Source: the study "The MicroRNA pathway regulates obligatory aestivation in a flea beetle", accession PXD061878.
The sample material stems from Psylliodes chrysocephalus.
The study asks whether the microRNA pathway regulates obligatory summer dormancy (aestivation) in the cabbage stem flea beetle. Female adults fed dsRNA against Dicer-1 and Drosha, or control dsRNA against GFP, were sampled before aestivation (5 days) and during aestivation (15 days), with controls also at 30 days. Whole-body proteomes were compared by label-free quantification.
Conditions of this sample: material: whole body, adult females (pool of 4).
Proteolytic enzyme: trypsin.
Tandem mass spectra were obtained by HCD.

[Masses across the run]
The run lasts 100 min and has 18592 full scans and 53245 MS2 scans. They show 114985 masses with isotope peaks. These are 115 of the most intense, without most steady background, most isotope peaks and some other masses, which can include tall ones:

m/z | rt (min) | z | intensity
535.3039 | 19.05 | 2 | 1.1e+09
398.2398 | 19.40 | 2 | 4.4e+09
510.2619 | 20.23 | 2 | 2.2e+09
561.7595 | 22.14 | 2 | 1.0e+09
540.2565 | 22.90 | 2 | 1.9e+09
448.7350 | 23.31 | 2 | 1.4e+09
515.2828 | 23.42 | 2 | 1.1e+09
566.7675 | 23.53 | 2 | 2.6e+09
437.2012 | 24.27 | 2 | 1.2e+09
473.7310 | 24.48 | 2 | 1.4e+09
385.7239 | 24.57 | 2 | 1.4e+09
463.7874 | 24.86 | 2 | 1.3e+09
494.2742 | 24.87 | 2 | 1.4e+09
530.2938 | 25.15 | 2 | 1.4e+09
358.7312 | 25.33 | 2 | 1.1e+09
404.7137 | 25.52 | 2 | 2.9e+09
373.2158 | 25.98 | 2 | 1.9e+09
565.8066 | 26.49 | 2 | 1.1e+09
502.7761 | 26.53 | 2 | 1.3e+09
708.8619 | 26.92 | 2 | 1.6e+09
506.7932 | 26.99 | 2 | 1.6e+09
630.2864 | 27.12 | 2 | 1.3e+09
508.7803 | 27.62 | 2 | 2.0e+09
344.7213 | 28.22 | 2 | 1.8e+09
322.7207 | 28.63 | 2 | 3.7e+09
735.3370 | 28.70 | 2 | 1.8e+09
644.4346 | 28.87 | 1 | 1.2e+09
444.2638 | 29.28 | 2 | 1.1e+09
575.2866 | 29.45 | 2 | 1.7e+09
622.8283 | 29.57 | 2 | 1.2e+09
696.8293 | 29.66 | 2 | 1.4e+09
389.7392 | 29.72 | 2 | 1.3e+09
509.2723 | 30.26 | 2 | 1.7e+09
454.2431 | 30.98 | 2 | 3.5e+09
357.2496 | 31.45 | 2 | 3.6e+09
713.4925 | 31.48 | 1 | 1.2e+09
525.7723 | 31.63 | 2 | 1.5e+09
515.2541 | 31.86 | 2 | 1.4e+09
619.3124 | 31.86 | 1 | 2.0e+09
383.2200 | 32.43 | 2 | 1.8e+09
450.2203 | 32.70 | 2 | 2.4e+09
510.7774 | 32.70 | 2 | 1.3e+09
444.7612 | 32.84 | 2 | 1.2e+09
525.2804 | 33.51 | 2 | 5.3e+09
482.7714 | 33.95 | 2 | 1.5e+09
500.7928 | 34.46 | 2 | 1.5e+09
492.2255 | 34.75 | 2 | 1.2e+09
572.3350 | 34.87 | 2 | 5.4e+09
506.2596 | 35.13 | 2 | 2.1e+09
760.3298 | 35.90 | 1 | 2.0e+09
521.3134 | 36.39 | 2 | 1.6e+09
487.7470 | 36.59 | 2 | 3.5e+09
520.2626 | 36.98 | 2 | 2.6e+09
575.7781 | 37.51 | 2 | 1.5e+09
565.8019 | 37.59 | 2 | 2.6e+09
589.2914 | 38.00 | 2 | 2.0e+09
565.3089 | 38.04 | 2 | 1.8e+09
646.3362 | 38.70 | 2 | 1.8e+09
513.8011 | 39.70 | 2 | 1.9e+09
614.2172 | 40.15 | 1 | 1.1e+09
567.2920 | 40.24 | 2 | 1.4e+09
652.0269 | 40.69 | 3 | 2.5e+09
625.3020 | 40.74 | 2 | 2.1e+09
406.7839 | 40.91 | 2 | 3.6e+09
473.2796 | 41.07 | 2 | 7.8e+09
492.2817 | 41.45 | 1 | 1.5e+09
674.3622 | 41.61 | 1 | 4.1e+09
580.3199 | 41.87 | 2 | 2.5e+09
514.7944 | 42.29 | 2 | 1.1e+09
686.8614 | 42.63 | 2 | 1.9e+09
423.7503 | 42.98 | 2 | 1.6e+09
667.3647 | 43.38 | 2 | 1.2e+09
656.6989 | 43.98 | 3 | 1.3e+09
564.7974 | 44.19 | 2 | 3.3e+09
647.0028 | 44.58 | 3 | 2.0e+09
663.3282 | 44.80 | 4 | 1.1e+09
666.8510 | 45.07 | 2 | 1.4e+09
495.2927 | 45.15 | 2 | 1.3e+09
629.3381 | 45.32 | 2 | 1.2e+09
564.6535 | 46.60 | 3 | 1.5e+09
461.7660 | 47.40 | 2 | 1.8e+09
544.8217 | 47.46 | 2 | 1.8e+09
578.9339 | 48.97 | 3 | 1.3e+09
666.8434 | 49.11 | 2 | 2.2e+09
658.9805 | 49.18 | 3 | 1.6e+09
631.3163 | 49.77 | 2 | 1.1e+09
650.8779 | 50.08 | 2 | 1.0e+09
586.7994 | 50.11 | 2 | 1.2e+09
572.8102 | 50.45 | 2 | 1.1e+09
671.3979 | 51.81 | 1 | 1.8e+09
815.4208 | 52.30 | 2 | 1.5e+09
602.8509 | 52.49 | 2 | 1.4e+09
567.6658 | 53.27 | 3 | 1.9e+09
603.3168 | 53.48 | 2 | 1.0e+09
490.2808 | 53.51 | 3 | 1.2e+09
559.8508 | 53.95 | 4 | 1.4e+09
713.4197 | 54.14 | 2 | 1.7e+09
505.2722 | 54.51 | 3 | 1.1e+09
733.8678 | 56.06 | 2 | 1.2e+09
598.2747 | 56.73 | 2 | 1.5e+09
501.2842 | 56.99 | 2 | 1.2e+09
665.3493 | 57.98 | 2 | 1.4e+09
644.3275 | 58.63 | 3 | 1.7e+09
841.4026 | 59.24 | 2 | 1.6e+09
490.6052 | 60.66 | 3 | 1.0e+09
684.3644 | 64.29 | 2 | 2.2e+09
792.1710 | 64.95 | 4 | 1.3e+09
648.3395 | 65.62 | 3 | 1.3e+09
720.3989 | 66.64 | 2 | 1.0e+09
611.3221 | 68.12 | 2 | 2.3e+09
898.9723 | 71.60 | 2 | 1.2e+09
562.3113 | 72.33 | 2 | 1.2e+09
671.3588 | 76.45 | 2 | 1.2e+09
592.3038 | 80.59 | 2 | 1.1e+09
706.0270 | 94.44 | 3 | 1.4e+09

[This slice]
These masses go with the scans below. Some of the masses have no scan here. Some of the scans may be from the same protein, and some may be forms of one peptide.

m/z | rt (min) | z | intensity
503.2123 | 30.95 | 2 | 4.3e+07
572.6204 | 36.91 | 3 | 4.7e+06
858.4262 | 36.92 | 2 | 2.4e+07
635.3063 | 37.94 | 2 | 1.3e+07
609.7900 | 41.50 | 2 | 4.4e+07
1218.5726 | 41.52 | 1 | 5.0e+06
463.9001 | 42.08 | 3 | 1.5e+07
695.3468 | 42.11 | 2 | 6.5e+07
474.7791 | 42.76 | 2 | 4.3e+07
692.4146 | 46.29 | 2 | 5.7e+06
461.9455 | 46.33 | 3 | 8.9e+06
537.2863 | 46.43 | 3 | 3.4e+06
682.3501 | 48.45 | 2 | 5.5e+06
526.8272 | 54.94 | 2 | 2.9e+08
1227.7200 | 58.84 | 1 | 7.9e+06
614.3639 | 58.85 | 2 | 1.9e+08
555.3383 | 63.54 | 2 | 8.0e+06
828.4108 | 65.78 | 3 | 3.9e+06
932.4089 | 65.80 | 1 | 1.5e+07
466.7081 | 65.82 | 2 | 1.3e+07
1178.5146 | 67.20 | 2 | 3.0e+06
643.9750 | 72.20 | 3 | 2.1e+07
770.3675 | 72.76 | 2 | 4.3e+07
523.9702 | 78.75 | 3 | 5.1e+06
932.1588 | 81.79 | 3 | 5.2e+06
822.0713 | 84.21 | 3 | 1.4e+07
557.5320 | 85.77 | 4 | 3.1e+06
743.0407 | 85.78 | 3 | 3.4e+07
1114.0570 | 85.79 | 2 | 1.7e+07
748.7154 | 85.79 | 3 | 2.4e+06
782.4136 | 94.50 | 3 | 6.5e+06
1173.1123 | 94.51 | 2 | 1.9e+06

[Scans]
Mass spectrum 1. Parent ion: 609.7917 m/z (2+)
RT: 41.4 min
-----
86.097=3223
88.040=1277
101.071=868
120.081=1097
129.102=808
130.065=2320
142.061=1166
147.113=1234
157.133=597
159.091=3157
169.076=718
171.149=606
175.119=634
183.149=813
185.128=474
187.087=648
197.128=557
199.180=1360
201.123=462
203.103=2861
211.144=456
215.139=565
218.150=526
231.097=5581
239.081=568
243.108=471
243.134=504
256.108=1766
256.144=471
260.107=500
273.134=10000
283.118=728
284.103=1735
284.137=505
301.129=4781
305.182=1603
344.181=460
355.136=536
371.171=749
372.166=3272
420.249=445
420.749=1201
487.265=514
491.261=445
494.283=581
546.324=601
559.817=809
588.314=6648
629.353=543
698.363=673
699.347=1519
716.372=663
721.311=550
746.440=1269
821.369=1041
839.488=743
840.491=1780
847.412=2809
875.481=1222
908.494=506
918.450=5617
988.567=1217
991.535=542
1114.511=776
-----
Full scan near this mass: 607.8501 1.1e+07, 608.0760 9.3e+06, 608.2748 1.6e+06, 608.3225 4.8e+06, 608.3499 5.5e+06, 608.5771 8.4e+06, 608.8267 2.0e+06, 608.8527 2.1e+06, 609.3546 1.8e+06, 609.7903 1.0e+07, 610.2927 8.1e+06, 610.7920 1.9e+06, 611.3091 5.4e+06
Explained peaks: 147.113 -> y1, 218.150 -> y2, 305.182 -> y3, 491.261 -> y4, 588.314 -> y5, 716.372 -> y6, 847.412 -> y7, 918.450 -> y8, 301.129 -> b2, 372.166 -> b3, 129.102 -> y1-H2O, 201.123 -> y2-NH3, 698.363 -> y6-H2O, 699.347 -> y6-NH3, 283.118 -> b2-H2O, 284.103 -> b2-NH3, 273.134 -> a2, 256.144 -> internal-PW-CO, 260.107 -> internal-MQ, 284.137 -> internal-PW, 371.171 -> internal-PWS, 101.071 -> Imm-Q, 159.091 -> Imm-W
Leading candidate: NWAMQPWSAK
Chance of being right: 99%

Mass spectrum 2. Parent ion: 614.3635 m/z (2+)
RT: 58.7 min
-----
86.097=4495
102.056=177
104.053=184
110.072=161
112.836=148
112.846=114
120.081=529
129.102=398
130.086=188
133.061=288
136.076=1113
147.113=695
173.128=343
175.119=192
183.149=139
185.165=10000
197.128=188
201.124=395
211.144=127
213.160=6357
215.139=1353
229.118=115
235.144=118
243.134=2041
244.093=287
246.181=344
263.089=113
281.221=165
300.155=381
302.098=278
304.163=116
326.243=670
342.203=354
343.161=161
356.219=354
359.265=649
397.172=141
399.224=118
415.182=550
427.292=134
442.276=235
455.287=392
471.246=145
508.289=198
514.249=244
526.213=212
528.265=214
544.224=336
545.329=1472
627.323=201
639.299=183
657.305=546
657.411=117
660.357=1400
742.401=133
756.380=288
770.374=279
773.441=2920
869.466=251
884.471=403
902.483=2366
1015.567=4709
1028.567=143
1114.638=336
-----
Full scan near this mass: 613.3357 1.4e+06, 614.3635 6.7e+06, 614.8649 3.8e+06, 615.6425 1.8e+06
Explained peaks: 147.113 -> y1, 246.181 -> y2, 359.265 -> y3, 545.329 -> y5, 660.357 -> y6, 773.441 -> y7, 902.483 -> y8, 1015.567 -> y9, 508.289 -> y9++, 1114.638 -> y10, 213.160 -> b2, 326.243 -> b3, 455.287 -> b4, 869.466 -> b8, 129.102 -> y1-H2O, 130.086 -> y1-NH3, 884.471 -> y8-H2O, 185.165 -> a2, 427.292 -> a4, 201.124 -> internal-LD-CO, 215.139 -> internal-LE-CO, 229.118 -> internal-LD, 243.134 -> internal-LE, 300.155 -> internal-GEL, 302.098 -> internal-DGE, 342.203 -> internal-VLE, 356.219 -> internal-LEL, 399.224 -> internal-GELV, 415.182 -> internal-ELDG, 471.246 -> internal-LELD, 86.097 -> Imm-L/I, 102.056 -> Imm-E
Leading candidate: LVLELDGELVK
Chance of being right: 99%

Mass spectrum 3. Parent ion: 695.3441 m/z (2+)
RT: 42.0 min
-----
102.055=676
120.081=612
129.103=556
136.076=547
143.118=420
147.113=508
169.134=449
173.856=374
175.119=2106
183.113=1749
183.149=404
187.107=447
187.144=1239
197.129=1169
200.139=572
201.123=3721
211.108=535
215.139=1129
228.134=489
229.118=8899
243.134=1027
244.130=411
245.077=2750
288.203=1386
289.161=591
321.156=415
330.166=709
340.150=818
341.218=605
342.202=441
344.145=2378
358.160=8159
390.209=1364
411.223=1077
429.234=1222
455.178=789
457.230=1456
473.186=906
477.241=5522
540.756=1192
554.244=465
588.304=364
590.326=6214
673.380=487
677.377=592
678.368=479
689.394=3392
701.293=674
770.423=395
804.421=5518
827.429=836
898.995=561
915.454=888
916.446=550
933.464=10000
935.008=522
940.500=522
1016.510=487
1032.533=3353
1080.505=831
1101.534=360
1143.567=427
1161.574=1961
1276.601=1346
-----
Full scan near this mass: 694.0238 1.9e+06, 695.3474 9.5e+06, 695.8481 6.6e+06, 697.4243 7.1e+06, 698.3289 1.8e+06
Explained peaks: 175.119 -> y1, 289.161 -> y2, 390.209 -> y3, 477.241 -> y4, 590.326 -> y5, 689.394 -> y6, 804.421 -> y7, 933.464 -> y8, 1032.533 -> y9, 1161.574 -> y10, 1276.601 -> y11, 229.118 -> b2, 358.160 -> b3, 457.230 -> b4, 701.293 -> b6, 1101.534 -> b10, 915.454 -> y8-H2O, 1143.567 -> y10-H2O, 211.108 -> b2-H2O, 340.150 -> b3-H2O, 201.123 -> a2, 330.166 -> a3, 429.234 -> a4, 245.077 -> internal-DE, 344.145 -> internal-DEV, 473.186 -> internal-DEVE, 102.055 -> Imm-E
Leading candidate: LDEVEDVLSTNR
Chance of being right: 99%

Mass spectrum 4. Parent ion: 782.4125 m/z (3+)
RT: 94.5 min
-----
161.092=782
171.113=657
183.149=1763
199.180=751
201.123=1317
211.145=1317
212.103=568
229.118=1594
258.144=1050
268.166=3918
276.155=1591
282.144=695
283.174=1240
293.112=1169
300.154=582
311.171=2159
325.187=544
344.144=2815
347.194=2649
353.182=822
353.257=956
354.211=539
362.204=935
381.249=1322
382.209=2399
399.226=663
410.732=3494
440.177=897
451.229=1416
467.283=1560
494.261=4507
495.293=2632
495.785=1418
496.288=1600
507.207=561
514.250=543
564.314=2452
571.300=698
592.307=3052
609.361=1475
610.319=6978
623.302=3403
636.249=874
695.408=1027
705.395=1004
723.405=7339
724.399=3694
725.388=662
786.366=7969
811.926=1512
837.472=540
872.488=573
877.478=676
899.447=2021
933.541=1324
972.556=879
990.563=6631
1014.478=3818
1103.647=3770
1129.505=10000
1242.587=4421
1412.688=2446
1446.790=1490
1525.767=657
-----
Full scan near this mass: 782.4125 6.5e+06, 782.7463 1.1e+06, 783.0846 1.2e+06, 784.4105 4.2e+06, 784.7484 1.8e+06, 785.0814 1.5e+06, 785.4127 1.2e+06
Explained peaks: 276.155 -> y2, 347.194 -> y3, 494.261 -> y4, 623.302 -> y5, 786.366 -> y6, 899.447 -> y7, 1014.478 -> y8, 1129.505 -> y9, 1242.587 -> y10, 1412.688 -> y12, 1525.767 -> y13, 811.926 -> y14++, 212.103 -> b3, 311.171 -> b4, 382.209 -> b5, 495.293 -> b6, 610.319 -> b7, 723.405 -> b8, 933.541 -> b10, 990.563 -> b11, 1103.647 -> b12, 1446.790 -> b15, 258.144 -> y2-H2O, 592.307 -> b7-H2O, 705.395 -> b8-H2O, 972.556 -> b11-H2O, 283.174 -> a4, 354.211 -> a5, 695.408 -> a8, 171.113 -> internal-VA, 183.149 -> internal-LP-CO, 201.123 -> internal-LD-CO, 211.145 -> internal-LP, 229.118 -> internal-LD, 268.166 -> internal-PLG, 293.112 -> internal-YE, 300.154 -> internal-ALD, 344.144 -> internal-LDD, 381.249 -> internal-LPLG, 399.226 -> internal-VALD, 507.207 -> internal-DDIY, 609.361 -> internal-PLGLLD
Leading candidate: PGGVALDLPLGLLDDIYEFAEK
Chance of being right: 99%

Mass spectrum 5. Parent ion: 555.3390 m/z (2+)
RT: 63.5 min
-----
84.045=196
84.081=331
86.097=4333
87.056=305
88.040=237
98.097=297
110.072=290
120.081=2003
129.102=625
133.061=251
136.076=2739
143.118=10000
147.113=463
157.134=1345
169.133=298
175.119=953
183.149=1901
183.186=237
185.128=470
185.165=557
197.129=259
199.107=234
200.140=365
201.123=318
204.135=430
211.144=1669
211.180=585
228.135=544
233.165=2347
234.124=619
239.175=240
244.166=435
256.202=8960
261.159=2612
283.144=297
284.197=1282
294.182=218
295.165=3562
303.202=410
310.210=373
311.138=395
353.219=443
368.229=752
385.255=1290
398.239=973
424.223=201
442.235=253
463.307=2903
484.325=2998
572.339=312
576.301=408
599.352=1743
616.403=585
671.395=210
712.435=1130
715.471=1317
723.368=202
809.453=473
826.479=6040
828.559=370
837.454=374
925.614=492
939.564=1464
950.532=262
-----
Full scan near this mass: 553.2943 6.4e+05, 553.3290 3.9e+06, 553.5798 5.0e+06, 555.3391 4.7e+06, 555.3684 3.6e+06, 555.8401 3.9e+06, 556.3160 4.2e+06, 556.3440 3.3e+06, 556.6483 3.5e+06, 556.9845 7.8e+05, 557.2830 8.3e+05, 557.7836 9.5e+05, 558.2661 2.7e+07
Explained peaks: 175.119 -> y1, 385.255 -> y3, 484.325 -> y4, 599.352 -> y5, 712.435 -> y6, 826.479 -> y7, 939.564 -> y8, 284.197 -> b2, 398.239 -> b3, 368.229 -> y3-NH3, 809.453 -> y7-NH3, 143.118 -> a1, 256.202 -> a2, 169.133 -> internal-VP-CO, 183.149 -> internal-PL-CO, 197.129 -> internal-VP, 200.140 -> internal-LN-CO, 211.144 -> internal-PL, 228.135 -> internal-LN, 310.210 -> internal-VPL, 86.097 -> Imm-L/I, 87.056 -> Imm-N, 88.040 -> Imm-D
Leading candidate: (cam)-LLNIDVPLR
Chance of being right: 85%
Other contenders: another sequence or form 15%

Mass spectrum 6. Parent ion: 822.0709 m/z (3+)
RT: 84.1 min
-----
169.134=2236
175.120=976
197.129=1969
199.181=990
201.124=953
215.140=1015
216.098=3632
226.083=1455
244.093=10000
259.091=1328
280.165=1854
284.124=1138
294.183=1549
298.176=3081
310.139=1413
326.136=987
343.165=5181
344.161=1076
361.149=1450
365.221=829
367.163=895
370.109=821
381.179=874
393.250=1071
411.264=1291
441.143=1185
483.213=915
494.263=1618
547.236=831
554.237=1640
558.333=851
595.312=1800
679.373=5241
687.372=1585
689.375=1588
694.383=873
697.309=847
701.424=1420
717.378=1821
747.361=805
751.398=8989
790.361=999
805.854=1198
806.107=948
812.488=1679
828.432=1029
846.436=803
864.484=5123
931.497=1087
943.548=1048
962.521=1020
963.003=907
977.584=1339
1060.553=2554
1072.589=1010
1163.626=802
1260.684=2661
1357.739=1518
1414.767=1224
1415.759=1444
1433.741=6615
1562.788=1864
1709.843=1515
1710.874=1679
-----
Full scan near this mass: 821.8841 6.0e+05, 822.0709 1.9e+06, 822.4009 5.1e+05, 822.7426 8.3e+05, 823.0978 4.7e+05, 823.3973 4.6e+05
Explained peaks: -
Leading candidate: unassigned
A peptide near this m/z would explain some peaks: NEVPVTLFEPYIEEIYTHLR [z=3] - 175.120 -> y1, 244.093 -> b2, 689.375 -> y5, 931.497 -> y7, 1433.741 -> y11, 1562.788 -> y12, 1709.843 -> y13

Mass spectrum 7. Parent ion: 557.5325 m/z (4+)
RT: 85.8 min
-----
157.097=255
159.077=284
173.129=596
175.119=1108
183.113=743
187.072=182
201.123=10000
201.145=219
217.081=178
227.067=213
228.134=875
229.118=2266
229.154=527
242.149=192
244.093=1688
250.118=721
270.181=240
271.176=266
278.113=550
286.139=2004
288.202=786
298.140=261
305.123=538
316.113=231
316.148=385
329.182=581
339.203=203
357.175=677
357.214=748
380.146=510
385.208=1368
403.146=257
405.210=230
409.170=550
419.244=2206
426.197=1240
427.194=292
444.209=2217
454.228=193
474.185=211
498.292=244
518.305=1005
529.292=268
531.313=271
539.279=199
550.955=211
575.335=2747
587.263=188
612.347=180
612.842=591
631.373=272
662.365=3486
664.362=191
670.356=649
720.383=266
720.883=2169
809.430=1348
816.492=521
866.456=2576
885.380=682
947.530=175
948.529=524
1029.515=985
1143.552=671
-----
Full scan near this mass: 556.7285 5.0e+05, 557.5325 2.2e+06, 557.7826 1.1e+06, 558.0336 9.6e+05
Explained peaks: 175.119 -> y1, 288.202 -> y2, 419.244 -> y3, 518.305 -> y4, 575.335 -> y5, 662.365 -> y6, 809.430 -> y7, 866.456 -> y8, 1029.515 -> y9, 1143.552 -> y10, 229.118 -> b2, 286.139 -> b3, 385.208 -> b4, 498.292 -> b5, 271.176 -> y2-NH3, 201.123 -> a2, 357.214 -> a4, 157.097 -> internal-GV, 159.077 -> internal-SA, 187.072 -> internal-DA, 228.134 -> internal-LN, 250.118 -> internal-NY-CO, 270.181 -> internal-IGV, 278.113 -> internal-NY, 316.113 -> internal-AED, 403.146 -> internal-SAED
Leading candidate: DIGVISAEDALNYGFSGVMLR
Chance of being right: 99%

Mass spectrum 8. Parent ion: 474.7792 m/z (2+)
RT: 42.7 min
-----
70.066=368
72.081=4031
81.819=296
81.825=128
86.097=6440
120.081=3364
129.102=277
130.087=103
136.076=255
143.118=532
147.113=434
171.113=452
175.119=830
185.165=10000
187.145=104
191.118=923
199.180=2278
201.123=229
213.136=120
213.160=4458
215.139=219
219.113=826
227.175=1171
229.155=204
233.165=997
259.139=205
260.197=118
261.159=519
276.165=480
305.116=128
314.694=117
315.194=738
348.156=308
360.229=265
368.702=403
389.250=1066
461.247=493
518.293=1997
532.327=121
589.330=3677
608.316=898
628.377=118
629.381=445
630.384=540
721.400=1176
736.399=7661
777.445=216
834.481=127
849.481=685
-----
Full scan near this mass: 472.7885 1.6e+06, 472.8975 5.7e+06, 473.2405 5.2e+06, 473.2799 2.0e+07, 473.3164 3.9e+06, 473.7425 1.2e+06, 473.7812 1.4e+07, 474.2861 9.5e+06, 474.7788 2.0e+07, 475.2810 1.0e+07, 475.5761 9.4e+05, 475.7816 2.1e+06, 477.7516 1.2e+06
Explained peaks: 175.119 -> y1, 276.165 -> y2, 389.250 -> y3, 518.293 -> y4, 589.330 -> y5, 736.399 -> y6, 368.702 -> y6++, 849.481 -> y7, 213.160 -> b2, 360.229 -> b3, 259.139 -> y2-NH3, 185.165 -> a2, 187.145 -> internal-LT-CO, 191.118 -> internal-FA-CO, 215.139 -> internal-LT, 219.113 -> internal-FA, 233.165 -> internal-LF-CO, 261.159 -> internal-LF, 348.156 -> internal-FAE, 72.081 -> Imm-V, 86.097 -> Imm-L/I, 120.081 -> Imm-F
Leading candidate: VLFAELTR
Chance of being right: 99%

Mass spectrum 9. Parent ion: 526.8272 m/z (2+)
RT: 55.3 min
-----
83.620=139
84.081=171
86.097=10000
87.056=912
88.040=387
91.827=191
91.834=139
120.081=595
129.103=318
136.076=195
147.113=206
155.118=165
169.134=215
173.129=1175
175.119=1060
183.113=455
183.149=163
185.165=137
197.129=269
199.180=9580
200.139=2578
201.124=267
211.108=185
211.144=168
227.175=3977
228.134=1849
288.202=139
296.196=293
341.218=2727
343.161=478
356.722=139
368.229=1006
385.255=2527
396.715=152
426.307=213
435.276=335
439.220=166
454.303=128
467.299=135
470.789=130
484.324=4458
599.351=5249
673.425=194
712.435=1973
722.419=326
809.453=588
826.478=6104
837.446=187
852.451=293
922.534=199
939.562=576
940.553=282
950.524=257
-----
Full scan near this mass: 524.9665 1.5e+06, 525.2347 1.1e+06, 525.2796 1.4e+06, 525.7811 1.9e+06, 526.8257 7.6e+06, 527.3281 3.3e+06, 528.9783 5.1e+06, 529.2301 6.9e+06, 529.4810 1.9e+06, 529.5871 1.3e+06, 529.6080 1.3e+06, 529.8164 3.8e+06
Against scan 5, this peptide measures about 57.02 Da lighter. Shared peaks include that scan's y1, y3, y4, y5, y6, y7 and y8. Shifted by that mass: that scan's b2 to 227.175, b3 to 341.218.
Explained peaks: 175.119 -> y1, 288.202 -> y2, 385.255 -> y3, 484.324 -> y4, 599.351 -> y5, 712.435 -> y6, 356.722 -> y6++, 826.478 -> y7, 939.562 -> y8, 227.175 -> b2, 341.218 -> b3, 454.303 -> b4, 368.229 -> y3-NH3, 467.299 -> y4-NH3, 809.453 -> y7-NH3, 922.534 -> y8-NH3, 199.180 -> a2, 426.307 -> a4, 169.134 -> internal-VP-CO, 183.149 -> internal-PL-CO, 197.129 -> internal-VP, 200.139 -> internal-LN-CO, 211.144 -> internal-PL, 228.134 -> internal-LN, 343.161 -> internal-NID, 86.097 -> Imm-L/I, 87.056 -> Imm-N, 88.040 -> Imm-D
Leading candidate: LLNIDVPLR
Chance of being right: 99%

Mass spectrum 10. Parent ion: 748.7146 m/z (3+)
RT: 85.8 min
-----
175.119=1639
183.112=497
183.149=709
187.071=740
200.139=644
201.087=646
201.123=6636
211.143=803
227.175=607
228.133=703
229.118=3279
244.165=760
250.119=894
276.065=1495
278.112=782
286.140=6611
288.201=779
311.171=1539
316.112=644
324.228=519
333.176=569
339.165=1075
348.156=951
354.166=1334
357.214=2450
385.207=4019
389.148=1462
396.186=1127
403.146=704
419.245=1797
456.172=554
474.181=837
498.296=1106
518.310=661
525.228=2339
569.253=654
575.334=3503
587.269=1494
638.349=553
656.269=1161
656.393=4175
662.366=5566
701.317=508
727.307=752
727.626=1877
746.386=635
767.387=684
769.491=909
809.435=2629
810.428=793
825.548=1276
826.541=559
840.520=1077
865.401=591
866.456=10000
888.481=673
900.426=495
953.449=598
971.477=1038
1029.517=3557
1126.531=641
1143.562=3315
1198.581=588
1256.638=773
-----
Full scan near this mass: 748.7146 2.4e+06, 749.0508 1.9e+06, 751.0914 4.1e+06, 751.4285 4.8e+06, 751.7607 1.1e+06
Explained peaks: 175.119 -> y1, 288.201 -> y2, 229.118 -> b2, 286.140 -> b3, 385.207 -> b4, 498.296 -> b5, 900.426 -> b9, 971.477 -> b10, 1198.581 -> b12, 638.349 -> b7-H2O, 767.387 -> b8-H2O, 953.449 -> b10-H2O, 201.123 -> a2, 357.214 -> a4, 316.112 -> internal-AED, 403.146 -> internal-SAED
Leading candidate: DIGVISAEDALNYGFSGVM(ox)LR via the M+1 peak
Chance of being right: 75%
Other contenders: another sequence or form 25%

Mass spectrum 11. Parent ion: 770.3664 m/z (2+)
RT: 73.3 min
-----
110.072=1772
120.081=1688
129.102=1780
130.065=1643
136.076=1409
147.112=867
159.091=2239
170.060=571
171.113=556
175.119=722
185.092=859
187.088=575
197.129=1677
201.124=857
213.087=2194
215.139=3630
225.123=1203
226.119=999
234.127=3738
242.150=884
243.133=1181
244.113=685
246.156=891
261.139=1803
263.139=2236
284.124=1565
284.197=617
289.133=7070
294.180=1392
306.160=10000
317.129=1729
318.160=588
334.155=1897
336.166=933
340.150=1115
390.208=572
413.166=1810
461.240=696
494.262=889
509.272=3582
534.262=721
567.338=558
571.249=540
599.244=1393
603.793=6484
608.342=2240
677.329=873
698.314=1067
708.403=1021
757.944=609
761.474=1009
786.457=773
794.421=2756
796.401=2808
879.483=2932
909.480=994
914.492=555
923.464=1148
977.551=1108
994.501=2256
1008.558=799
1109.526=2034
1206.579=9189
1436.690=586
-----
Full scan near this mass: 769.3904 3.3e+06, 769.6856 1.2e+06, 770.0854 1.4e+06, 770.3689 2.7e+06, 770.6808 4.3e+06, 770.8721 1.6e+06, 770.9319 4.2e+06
Explained peaks: 147.112 -> y1, 294.180 -> y2, 509.272 -> y4, 608.342 -> y5, 794.421 -> y6, 923.464 -> y7, 994.501 -> y8, 1109.526 -> y9, 1206.579 -> y10, 603.793 -> y10++, 677.329 -> y11++, 334.155 -> b2, 129.102 -> y1-H2O, 306.160 -> a2, 185.092 -> internal-PD-CO, 213.087 -> internal-PD, 284.124 -> internal-PDA, 413.166 -> internal-PDAE, 599.244 -> internal-PDAEW, 698.314 -> internal-PDAEWV, 120.081 -> Imm-F, 159.091 -> Imm-W
Leading candidate: WFPDAEWVSQFK
Chance of being right: 99%

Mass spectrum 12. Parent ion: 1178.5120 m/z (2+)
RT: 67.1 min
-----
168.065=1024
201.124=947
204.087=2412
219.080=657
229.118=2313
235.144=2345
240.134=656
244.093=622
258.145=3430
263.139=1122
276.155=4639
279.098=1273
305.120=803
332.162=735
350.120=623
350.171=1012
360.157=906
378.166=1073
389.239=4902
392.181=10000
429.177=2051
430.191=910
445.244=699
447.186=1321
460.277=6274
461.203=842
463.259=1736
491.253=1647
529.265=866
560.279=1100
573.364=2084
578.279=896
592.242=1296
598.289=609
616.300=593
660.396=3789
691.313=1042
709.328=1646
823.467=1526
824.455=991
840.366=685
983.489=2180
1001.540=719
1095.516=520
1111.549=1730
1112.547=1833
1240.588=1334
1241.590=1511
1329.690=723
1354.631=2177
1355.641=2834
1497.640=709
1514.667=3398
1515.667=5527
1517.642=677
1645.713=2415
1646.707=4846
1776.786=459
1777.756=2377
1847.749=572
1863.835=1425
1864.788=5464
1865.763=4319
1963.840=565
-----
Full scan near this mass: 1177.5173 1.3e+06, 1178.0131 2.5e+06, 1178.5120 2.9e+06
Explained peaks: 276.155 -> y2, 389.239 -> y3, 460.277 -> y4, 573.364 -> y5, 660.396 -> y6, 823.467 -> y7, 983.489 -> y8, 1111.549 -> y9, 1240.588 -> y10, 1355.641 -> y11, 1515.667 -> y12, 1646.707 -> y13, 1777.756 -> y14, 1864.788 -> y15, 1963.840 -> y16, 229.118 -> b2, 392.181 -> b3, 491.253 -> b4, 578.279 -> b5, 709.328 -> b6, 840.366 -> b7, 258.145 -> y2-H2O, 1497.640 -> y12-H2O, 1847.749 -> y15-NH3, 560.279 -> b5-H2O, 691.313 -> b6-H2O, 201.124 -> a2, 463.259 -> a4, 219.080 -> internal-SM, 235.144 -> internal-YV-CO, 263.139 -> internal-YV, 279.098 -> internal-DY, 332.162 -> internal-YVS-H2O, 350.120 -> internal-SMM, 350.171 -> internal-YVS, 378.166 -> internal-DYV, 1112.547 -> y9 M+1, 1241.590 -> y10 M+1
Leading candidate: LDYVSMMC(cam)N(deam)EQC(cam)YSLAIEK via the M+1 peak
Chance of being right: 80%
Other contenders: LDYVSMMC(cam)NEQC(cam)YSLAIEK via the M+2 peak 10%

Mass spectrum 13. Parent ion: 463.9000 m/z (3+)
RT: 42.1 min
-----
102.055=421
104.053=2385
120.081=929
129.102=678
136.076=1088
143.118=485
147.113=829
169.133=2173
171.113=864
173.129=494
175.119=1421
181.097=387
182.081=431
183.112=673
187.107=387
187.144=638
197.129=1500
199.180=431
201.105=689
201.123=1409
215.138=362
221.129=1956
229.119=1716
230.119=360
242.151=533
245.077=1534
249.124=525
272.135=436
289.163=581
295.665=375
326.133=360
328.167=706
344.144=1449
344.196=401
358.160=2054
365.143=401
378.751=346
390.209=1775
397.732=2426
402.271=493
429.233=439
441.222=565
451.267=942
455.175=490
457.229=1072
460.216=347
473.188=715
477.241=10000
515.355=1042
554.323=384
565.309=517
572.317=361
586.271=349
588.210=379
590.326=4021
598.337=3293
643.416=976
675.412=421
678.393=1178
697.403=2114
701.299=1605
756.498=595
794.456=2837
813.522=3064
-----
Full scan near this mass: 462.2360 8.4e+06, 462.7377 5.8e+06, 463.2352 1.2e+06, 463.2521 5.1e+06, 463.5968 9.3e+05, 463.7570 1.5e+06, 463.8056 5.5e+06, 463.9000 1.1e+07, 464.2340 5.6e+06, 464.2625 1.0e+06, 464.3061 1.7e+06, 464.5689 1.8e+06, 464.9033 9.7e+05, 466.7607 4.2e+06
The same neutral mass as scan 3, in a different charge state and at about the same time. Shared peaks include that scan's b3, b4, b6, y1, y2, y3, y4 and y5.
Explained peaks: 175.119 -> y1, 289.163 -> y2, 390.209 -> y3, 477.241 -> y4, 590.326 -> y5, 295.665 -> y5++, 229.119 -> b2, 358.160 -> b3, 457.229 -> b4, 586.271 -> b5, 701.299 -> b6, 272.135 -> y2-NH3, 460.216 -> y4-NH3, 230.119 -> y4-H2O++, 572.317 -> y5-H2O, 201.123 -> a2, 429.233 -> a4, 326.133 -> internal-DEV-H2O, 344.144 -> internal-DEV, 473.188 -> internal-DEVE, 102.055 -> Imm-E
Leading candidate: LDEVEDVLSTNR
Chance of being right: 99%
Looks chimeric with: MPVFIYR [z=2] - 328.167 -> b3, 451.267 -> y3, 598.337 -> y4, 697.403 -> y5, 794.456 -> y6

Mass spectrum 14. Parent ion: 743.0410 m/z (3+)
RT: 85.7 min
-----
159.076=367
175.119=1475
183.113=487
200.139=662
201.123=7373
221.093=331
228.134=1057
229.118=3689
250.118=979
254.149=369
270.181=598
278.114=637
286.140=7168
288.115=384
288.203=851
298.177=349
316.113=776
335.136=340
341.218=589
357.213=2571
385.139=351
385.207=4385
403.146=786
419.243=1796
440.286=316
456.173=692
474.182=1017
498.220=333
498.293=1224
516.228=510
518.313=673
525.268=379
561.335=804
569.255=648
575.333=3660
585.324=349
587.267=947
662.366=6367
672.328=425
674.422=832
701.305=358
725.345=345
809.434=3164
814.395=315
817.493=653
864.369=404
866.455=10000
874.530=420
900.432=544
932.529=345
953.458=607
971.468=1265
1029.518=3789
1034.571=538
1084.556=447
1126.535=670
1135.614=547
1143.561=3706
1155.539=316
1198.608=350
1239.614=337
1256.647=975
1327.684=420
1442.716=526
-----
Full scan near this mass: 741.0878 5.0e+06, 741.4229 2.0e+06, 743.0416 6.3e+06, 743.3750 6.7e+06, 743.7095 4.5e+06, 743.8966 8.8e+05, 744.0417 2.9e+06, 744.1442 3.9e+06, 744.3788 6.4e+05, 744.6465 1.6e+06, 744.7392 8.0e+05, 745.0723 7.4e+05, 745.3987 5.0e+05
The same neutral mass as scan 7, in a different charge state and at about the same time. The peaks in common include scan 7's y3, y4, y5, y6, y7, y8, y9 and y10.
Explained peaks: 175.119 -> y1, 288.203 -> y2, 419.243 -> y3, 518.313 -> y4, 575.333 -> y5, 662.366 -> y6, 809.434 -> y7, 866.455 -> y8, 1029.518 -> y9, 1143.561 -> y10, 1256.647 -> y11, 1327.684 -> y12, 1442.716 -> y13, 229.118 -> b2, 286.140 -> b3, 385.207 -> b4, 498.293 -> b5, 585.324 -> b6, 900.432 -> b9, 971.468 -> b10, 1084.556 -> b11, 1126.535 -> y10-NH3, 1239.614 -> y11-NH3, 953.458 -> b10-H2O, 201.123 -> a2, 357.213 -> a4, 159.076 -> internal-SA, 200.139 -> internal-LN-CO, 221.093 -> internal-YG, 228.134 -> internal-LN, 250.118 -> internal-NY-CO, 270.181 -> internal-IGV, 278.114 -> internal-NY, 316.113 -> internal-AED, 335.136 -> internal-NYG, 403.146 -> internal-SAED
Leading candidate: DIGVISAEDALNYGFSGVMLR
Chance of being right: 99%

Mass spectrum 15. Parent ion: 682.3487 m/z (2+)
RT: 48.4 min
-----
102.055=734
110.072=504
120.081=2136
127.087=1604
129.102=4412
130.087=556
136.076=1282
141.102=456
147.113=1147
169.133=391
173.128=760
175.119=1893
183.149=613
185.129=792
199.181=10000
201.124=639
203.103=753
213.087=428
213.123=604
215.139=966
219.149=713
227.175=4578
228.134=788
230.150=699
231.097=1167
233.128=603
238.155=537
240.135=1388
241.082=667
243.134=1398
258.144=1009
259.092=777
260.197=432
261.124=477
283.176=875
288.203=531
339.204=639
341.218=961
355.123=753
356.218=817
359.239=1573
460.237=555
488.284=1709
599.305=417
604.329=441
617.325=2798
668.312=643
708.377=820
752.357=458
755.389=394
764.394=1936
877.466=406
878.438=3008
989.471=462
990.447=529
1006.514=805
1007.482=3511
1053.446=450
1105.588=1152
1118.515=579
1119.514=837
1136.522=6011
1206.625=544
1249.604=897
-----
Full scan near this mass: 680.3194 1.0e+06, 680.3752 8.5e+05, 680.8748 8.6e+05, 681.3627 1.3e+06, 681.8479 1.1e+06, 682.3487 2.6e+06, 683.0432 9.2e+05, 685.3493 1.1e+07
Explained peaks: 175.119 -> y1, 288.203 -> y2, 359.239 -> y3, 488.284 -> y4, 617.325 -> y5, 764.394 -> y6, 878.438 -> y7, 1007.482 -> y8, 1136.522 -> y9, 1249.604 -> y10, 227.175 -> b2, 356.218 -> b3, 599.305 -> b5, 989.471 -> y8-H2O, 990.447 -> y8-NH3, 1118.515 -> y9-H2O, 199.181 -> a2, 185.129 -> internal-AI, 215.139 -> internal-LE-CO, 231.097 -> internal-EE-CO, 241.082 -> internal-EE-H2O, 243.134 -> internal-LE, 259.092 -> internal-EE, 102.055 -> Imm-E, 120.081 -> Imm-F, 1119.514 -> y9-H2O M+1
Leading candidate: LLEENFEEAIR via the M+1 peak
Chance of being right: 99%

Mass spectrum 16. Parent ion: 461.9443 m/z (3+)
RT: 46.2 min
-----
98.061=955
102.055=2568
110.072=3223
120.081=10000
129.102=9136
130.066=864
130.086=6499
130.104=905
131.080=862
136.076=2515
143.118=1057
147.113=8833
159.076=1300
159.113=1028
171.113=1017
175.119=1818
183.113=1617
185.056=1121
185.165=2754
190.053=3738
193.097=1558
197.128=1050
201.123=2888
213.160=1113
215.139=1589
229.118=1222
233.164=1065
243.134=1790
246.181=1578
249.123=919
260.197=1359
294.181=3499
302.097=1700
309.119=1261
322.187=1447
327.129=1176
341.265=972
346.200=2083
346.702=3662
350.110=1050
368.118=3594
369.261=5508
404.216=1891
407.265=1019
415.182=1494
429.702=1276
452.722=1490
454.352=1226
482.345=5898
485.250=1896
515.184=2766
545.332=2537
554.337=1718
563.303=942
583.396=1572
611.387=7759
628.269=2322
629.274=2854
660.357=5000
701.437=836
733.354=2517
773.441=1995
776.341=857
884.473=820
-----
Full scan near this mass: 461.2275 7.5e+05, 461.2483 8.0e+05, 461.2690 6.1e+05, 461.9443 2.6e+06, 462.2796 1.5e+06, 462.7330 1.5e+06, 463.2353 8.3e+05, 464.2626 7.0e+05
Relative to scan 2, the neutral mass is about 156.10 Da heavier. Recurring here: scan 2's y1, y2, y5, y6 and y7. Moved by the same mass: that scan's b2 to 369.261 (b3 here), b3 to 482.345 (b4 here), b4 to 611.387 (b5 here).
Explained peaks: 147.113 -> y1, 246.181 -> y2, 545.332 -> y5, 660.357 -> y6, 773.441 -> y7, 369.261 -> b3, 482.345 -> b4, 611.387 -> b5, 129.102 -> y1-H2O, 130.086 -> y1-NH3, 884.473 -> y8-H2O, 233.164 -> b4-NH3++, 341.265 -> a3, 454.352 -> a4, 583.396 -> a5, 302.097 -> internal-DGE, 415.182 -> internal-ELDG, 102.055 -> Imm-E, 130.104 -> y1-H2O M+1
Leading candidate: RLVLELDGELVK
Chance of being right: 99%

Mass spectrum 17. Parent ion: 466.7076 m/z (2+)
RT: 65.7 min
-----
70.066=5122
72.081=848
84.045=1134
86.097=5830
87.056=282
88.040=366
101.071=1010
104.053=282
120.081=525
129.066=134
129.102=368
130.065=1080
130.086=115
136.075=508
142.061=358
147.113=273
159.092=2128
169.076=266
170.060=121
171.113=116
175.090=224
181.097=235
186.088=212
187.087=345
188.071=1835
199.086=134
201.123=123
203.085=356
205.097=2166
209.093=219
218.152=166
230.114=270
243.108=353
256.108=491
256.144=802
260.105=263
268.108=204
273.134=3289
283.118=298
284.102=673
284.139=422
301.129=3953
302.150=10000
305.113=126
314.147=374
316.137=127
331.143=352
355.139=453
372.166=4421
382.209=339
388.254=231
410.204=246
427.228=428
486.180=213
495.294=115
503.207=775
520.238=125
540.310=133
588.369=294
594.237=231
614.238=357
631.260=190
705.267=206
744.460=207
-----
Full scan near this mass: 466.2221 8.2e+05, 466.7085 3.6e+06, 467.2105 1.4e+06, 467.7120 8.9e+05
Compared with scan 1, this peptide measures about 286.17 Da lighter. Shared peaks include scan 1's b2 and b3. Moved by the same mass: that scan's y4 to 205.097 (y1 here), y5 to 302.150 (y2 here).
Explained peaks: 205.097 -> y1, 302.150 -> y2, 301.129 -> b2, 372.166 -> b3, 503.207 -> b4, 631.260 -> b5, 187.087 -> y1-H2O, 284.139 -> y2-H2O, 283.118 -> b2-H2O, 284.102 -> b2-NH3, 355.139 -> b3-NH3, 486.180 -> b4-NH3, 614.238 -> b5-NH3, 87.056 -> a1, 273.134 -> a2, 175.090 -> internal-AM-CO, 203.085 -> internal-AM, 260.105 -> internal-MQ, 331.143 -> internal-AMQ, 70.066 -> Imm-P, 84.045 -> Imm-Q-NH3, 101.071 -> Imm-Q, 104.053 -> Imm-M, 159.092 -> Imm-W
Leading candidate: NWAMQPW
Chance of being right: 98%

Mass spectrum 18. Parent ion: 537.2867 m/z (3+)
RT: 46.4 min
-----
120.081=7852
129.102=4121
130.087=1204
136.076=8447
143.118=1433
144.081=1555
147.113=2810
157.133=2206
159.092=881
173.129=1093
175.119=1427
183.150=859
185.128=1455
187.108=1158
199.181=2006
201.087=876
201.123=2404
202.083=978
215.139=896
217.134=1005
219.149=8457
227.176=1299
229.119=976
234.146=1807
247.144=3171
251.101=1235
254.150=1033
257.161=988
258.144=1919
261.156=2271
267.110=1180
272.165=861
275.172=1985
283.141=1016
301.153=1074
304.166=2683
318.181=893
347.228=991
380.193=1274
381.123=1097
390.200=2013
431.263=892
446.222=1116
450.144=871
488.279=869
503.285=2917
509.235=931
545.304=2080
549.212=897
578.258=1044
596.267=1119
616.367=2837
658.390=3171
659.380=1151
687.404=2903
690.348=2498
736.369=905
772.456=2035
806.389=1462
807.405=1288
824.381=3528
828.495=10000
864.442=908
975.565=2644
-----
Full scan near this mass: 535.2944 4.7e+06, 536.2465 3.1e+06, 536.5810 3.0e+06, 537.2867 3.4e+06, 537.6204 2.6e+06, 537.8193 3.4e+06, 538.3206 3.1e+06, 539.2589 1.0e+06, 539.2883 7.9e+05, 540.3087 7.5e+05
Explained peaks: 147.113 -> y1, 275.172 -> y2, 390.200 -> y3, 503.285 -> y4, 616.367 -> y5, 687.404 -> y6, 267.110 -> b2, 380.193 -> b3, 509.235 -> b4, 596.267 -> b5, 824.381 -> b7, 129.102 -> y1-H2O, 130.087 -> y1-NH3, 257.161 -> y2-H2O, 258.144 -> y2-NH3, 578.258 -> b5-H2O
Leading candidate: EHLESIDVALLDQK
Chance of being right: 99%
Looks chimeric with: VFGLLNAVNK [z=2] - 247.144 -> b2, 261.156 -> y2, 304.166 -> b3, 431.263 -> y4, 545.304 -> y5, 658.390 -> y6, 828.495 -> y8, 975.565 -> y9

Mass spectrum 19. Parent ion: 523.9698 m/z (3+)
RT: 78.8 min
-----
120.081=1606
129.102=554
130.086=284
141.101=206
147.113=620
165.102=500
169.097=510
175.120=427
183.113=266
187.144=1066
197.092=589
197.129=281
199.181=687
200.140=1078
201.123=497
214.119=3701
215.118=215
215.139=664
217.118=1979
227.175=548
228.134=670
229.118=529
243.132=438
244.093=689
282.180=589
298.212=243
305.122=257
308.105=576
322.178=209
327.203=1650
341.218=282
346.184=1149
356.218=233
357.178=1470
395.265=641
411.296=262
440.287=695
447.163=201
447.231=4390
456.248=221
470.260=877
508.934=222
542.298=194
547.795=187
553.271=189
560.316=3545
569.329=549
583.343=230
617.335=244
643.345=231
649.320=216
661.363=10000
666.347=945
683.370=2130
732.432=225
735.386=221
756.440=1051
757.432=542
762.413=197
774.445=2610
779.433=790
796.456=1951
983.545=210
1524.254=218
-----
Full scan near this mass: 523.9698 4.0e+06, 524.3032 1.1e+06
Explained peaks: 147.113 -> y1, 560.316 -> y4, 661.363 -> y5, 243.132 -> b2, 357.178 -> b3, 683.370 -> b7, 583.343 -> b11++, 129.102 -> y1-H2O, 130.086 -> y1-NH3, 542.298 -> y4-H2O, 643.345 -> y5-H2O, 322.178 -> y5-H2O++, 666.347 -> b7-NH3, 762.413 -> b8-H2O, 215.139 -> a2, 228.134 -> internal-GGL, 327.203 -> internal-PKT
Leading candidate: ELNGGLVPKTRQEK via the M+1 peak
Chance of being right: 55%
Other contenders: another sequence or form 45%

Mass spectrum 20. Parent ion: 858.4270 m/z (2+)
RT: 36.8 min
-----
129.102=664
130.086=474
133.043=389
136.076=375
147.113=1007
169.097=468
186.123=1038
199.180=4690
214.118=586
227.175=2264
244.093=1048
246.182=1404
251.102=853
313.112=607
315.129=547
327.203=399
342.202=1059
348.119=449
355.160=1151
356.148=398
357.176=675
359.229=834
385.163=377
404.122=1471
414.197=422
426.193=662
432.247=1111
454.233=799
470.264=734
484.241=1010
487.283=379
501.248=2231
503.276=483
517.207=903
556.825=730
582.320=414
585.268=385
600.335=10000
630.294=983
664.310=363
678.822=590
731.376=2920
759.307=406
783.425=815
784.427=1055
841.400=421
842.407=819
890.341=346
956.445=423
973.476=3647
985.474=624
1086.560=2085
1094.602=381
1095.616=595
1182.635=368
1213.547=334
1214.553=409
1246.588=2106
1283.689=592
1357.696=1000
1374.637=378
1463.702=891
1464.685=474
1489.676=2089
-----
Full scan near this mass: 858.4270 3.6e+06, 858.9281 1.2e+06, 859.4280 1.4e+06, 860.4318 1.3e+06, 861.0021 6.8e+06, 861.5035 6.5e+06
Explained peaks: 147.113 -> y1, 246.182 -> y2, 432.247 -> y4, 503.276 -> y5, 600.335 -> y6, 731.376 -> y7, 973.476 -> y9, 1086.560 -> y10, 1246.588 -> y11, 1374.637 -> y12, 1489.676 -> y13, 227.175 -> b2, 342.202 -> b3, 470.264 -> b4, 630.294 -> b5, 985.474 -> b8, 129.102 -> y1-H2O, 130.086 -> y1-NH3, 582.320 -> y6-H2O, 842.407 -> y8-NH3, 956.445 -> y9-NH3, 678.822 -> y12-H2O++, 199.180 -> a2, 169.097 -> internal-PA, 244.093 -> internal-DQ, 355.160 -> internal-PAGE, 357.176 -> internal-IDQ, 404.122 -> internal-DQC(cam), 517.207 -> internal-IDQC(cam), 133.043 -> Imm-C(cam)
Leading candidate: IIDQC(cam)LNQMPAGEVK
Chance of being right: 99%

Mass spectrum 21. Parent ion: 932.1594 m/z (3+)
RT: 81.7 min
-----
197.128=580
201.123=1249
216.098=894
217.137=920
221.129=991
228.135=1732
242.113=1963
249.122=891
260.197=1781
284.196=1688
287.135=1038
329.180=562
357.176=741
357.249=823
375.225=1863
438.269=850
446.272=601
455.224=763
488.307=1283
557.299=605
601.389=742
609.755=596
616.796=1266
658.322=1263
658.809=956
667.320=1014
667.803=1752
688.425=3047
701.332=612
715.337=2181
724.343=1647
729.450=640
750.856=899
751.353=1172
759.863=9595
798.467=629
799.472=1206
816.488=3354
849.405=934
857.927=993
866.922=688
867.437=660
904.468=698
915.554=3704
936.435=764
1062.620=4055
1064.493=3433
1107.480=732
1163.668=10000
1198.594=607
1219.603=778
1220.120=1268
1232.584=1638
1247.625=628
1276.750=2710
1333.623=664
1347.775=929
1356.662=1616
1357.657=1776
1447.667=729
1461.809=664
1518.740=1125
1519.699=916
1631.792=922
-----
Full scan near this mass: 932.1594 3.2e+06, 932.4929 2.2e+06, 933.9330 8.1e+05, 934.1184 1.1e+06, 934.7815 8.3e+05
Explained peaks: 260.197 -> y2, 375.225 -> y3, 488.307 -> y4, 601.389 -> y5, 688.425 -> y6, 816.488 -> y7, 915.554 -> y8, 1062.620 -> y9, 1163.668 -> y10, 1276.750 -> y11, 1347.775 -> y12, 1461.809 -> y13, 284.196 -> b3, 936.435 -> b8, 1064.493 -> b9, 1232.584 -> b11, 616.796 -> b11++, 1333.623 -> b12, 667.320 -> b12++, 1447.667 -> b13, 724.343 -> b13++, 1518.740 -> b14, 759.863 -> b14++, 1631.792 -> b15, 866.922 -> b16++, 798.467 -> y7-H2O, 1247.625 -> y22-NH3++, 658.322 -> b12-H2O++, 658.809 -> b12-NH3++, 715.337 -> b13-H2O++, 750.856 -> b14-H2O++, 751.353 -> b14-NH3++, 857.927 -> b16-H2O++, 201.123 -> internal-SL, 216.098 -> internal-TN, 221.129 -> internal-TF-CO, 228.135 -> internal-VQ, 249.122 -> internal-TF, 287.135 -> internal-ATN, 329.180 -> internal-QSL, 357.176 -> internal-VQE, 455.224 -> internal-PATNA
Leading candidate: ALVQEEEHQPATNAITFVQSLLDLK
Chance of being right: 99%

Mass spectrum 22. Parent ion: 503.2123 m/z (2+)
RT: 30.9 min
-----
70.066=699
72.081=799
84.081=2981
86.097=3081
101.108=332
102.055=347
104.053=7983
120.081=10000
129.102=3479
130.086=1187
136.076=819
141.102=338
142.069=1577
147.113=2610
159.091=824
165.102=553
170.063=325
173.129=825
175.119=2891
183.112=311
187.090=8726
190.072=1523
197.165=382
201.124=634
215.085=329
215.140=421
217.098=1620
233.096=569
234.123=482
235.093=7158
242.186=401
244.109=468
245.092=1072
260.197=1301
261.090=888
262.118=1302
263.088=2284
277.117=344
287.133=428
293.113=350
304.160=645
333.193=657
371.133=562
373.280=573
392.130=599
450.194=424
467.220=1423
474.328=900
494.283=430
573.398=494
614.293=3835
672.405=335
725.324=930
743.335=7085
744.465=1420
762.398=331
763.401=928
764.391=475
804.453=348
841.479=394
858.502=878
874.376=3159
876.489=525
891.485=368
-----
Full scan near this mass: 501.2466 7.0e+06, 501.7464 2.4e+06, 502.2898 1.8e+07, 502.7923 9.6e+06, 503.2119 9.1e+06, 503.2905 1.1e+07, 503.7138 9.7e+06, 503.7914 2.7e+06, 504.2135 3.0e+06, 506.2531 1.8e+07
Explained peaks: 175.119 -> y1, 304.160 -> y2, 467.220 -> y3, 614.293 -> y4, 743.335 -> y5, 874.376 -> y6, 263.088 -> b2, 392.130 -> b3, 287.133 -> y2-NH3, 450.194 -> y3-NH3, 725.324 -> y5-H2O, 235.093 -> a2, 233.096 -> internal-ME-CO, 261.090 -> internal-ME, 277.117 -> internal-EF, 293.113 -> internal-YE, 102.055 -> Imm-E, 104.053 -> Imm-M, 120.081 -> Imm-F, 136.076 -> Imm-Y
Leading candidate: MMEFYER
Chance of being right: 99%
Looks chimeric with: FNGNVTLIK [z=2] - 147.113 -> y1, 260.197 -> y2, 262.118 -> b2, 373.280 -> y3, 474.328 -> y4, 573.398 -> y5, 744.465 -> y7, 858.502 -> y8

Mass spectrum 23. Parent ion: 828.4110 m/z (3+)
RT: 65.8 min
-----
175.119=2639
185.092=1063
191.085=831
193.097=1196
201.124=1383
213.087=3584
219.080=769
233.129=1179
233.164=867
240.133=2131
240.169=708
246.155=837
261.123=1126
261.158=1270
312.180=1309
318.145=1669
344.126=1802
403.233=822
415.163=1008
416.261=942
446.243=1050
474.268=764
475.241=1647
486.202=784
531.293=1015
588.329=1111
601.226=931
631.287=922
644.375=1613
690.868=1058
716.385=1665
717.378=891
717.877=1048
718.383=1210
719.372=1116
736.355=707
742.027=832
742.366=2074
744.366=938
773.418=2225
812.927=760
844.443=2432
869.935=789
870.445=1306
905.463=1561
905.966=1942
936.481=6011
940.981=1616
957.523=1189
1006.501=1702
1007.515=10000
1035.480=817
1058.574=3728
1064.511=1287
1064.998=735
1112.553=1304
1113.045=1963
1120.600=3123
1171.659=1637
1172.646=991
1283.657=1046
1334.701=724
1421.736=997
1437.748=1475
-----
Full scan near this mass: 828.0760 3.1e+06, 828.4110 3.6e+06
Explained peaks: 175.119 -> y1, 312.180 -> y2, 475.241 -> y3, 588.329 -> y4, 716.385 -> y5, 844.443 -> y6, 957.523 -> y7, 1058.574 -> y8, 1171.659 -> y9, 869.935 -> y14++, 905.463 -> y15++, 940.981 -> y16++, 1006.501 -> y17++, 1112.553 -> y19++, 742.027 -> y19+++, 240.133 -> b3-H2O, 344.126 -> internal-PDM, 415.163 -> internal-PDMA, 486.202 -> internal-PDMAA, 601.226 -> internal-PDMAAD, 742.366 -> y19+++ M+1, 870.445 -> y14++ M+1, 905.966 -> y15++ M+1, 1113.045 -> y19++ M+1
Leading candidate: GSLPDMAADTTSYITLQQLYHR via the M+2 peak
Chance of being right: 99%

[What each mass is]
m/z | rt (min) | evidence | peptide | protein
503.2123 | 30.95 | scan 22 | MMEFYER | Complex I-49kD (A0A9P0CHT5)
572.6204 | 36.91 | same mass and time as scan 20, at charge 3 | IIDQC(cam)LNQMPAGEVK | Complex I-49kD (A0A9P0CHT5)
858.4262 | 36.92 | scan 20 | IIDQC(cam)LNQMPAGEVK | Complex I-49kD (A0A9P0CHT5)
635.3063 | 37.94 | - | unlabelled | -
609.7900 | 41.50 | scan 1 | NWAMQPWSAK | Complex I-49kD (A0A9P0CHT5)
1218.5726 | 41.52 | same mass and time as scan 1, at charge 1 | NWAMQPWSAK | Complex I-49kD (A0A9P0CHT5)
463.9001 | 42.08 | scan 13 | LDEVEDVLSTNR | Complex I-49kD (A0A9P0CHT5)
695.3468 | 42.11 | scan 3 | LDEVEDVLSTNR | Complex I-49kD (A0A9P0CHT5)
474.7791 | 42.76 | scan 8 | VLFAELTR | Complex I-49kD (A0A9P0CHT5)
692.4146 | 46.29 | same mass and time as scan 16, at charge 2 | RLVLELDGELVK | Complex I-49kD (A0A9P0CHT5)
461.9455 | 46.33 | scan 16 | RLVLELDGELVK | Complex I-49kD (A0A9P0CHT5)
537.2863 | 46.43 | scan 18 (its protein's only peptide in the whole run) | EHLESIDVALLDQK | NEDD8-activating enzyme E1 regulatory subunit (A0A9P0CMS0) (rests on one peptide)
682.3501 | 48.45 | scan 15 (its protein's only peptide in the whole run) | LLEENFEEAIR via the M+1 peak | NEDD8-activating enzyme E1 regulatory subunit (A0A9P0CMS0) (rests on one peptide)
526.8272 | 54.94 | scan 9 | LLNIDVPLR | Complex I-49kD (A0A9P0CHT5)
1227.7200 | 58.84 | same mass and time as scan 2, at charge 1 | LVLELDGELVK | Complex I-49kD (A0A9P0CHT5)
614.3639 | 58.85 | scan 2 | LVLELDGELVK | Complex I-49kD (A0A9P0CHT5)
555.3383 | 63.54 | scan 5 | (cam)-LLNIDVPLR | Complex I-49kD (A0A9P0CHT5)
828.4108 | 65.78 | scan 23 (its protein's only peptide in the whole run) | GSLPDMAADTTSYITLQQLYHR via the M+2 peak | NEDD8-activating enzyme E1 regulatory subunit (A0A9P0CMS0) (rests on one peptide)
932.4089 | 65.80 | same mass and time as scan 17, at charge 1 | NWAMQPW | Complex I-49kD (A0A9P0CHT5)
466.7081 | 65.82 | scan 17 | NWAMQPW | Complex I-49kD (A0A9P0CHT5)
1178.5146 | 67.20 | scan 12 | LDYVSMMC(cam)N(deam)EQC(cam)YSLAIEK via the M+1 peak (uncertain) | Complex I-49kD (A0A9P0CHT5)
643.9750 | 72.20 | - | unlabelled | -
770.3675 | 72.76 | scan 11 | WFPDAEWVSQFK | Complex I-49kD (A0A9P0CHT5)
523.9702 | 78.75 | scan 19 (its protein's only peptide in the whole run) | ELNGGLVPKTRQEK via the M+1 peak (uncertain) | NEDD8-activating enzyme E1 regulatory subunit (A0A9P0CMS0), if the peptide is right (rests on one peptide)
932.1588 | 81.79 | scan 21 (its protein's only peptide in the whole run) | ALVQEEEHQPATNAITFVQSLLDLK | Cullin family profile domain-containing protein (A0A9P0CU07) (rests on one peptide)
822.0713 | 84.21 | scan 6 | unlabelled | -
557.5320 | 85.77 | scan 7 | DIGVISAEDALNYGFSGVMLR | Complex I-49kD (A0A9P0CHT5)
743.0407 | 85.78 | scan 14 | DIGVISAEDALNYGFSGVMLR | Complex I-49kD (A0A9P0CHT5)
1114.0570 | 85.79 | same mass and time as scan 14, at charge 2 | DIGVISAEDALNYGFSGVMLR | Complex I-49kD (A0A9P0CHT5)
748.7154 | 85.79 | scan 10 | DIGVISAEDALNYGFSGVM(ox)LR via the M+1 peak (uncertain) | Complex I-49kD (A0A9P0CHT5), if the peptide is right
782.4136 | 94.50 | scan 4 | PGGVALDLPLGLLDDIYEFAEK | Complex I-49kD (A0A9P0CHT5)
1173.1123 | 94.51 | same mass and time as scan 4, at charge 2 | PGGVALDLPLGLLDDIYEFAEK | Complex I-49kD (A0A9P0CHT5)

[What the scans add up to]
- Scans 1, 2, 3, 4, 5, 7, 8, 9, 11, 12, 13, 14, 16, 17, 20 and 22: 13 peptides of Complex I-49kD (PSYICH_LOCUS192, A0A9P0CHT5). These scans cover residues 39-50, 62-71, 98-109, 141-168, 174-181, 212-218, 231-252, 257-268, 276-296 and 345-359 of its 465 residues. Scan 10 may belong here too.
- Scans 15, 18 and 23: 3 peptides of NEDD8-activating enzyme E1 regulatory subunit (PSYICH_LOCUS3775, A0A9P0CMS0). These scans cover residues 199-212, 265-275 and 330-351 of its 534 residues. Scan 19 may belong here too.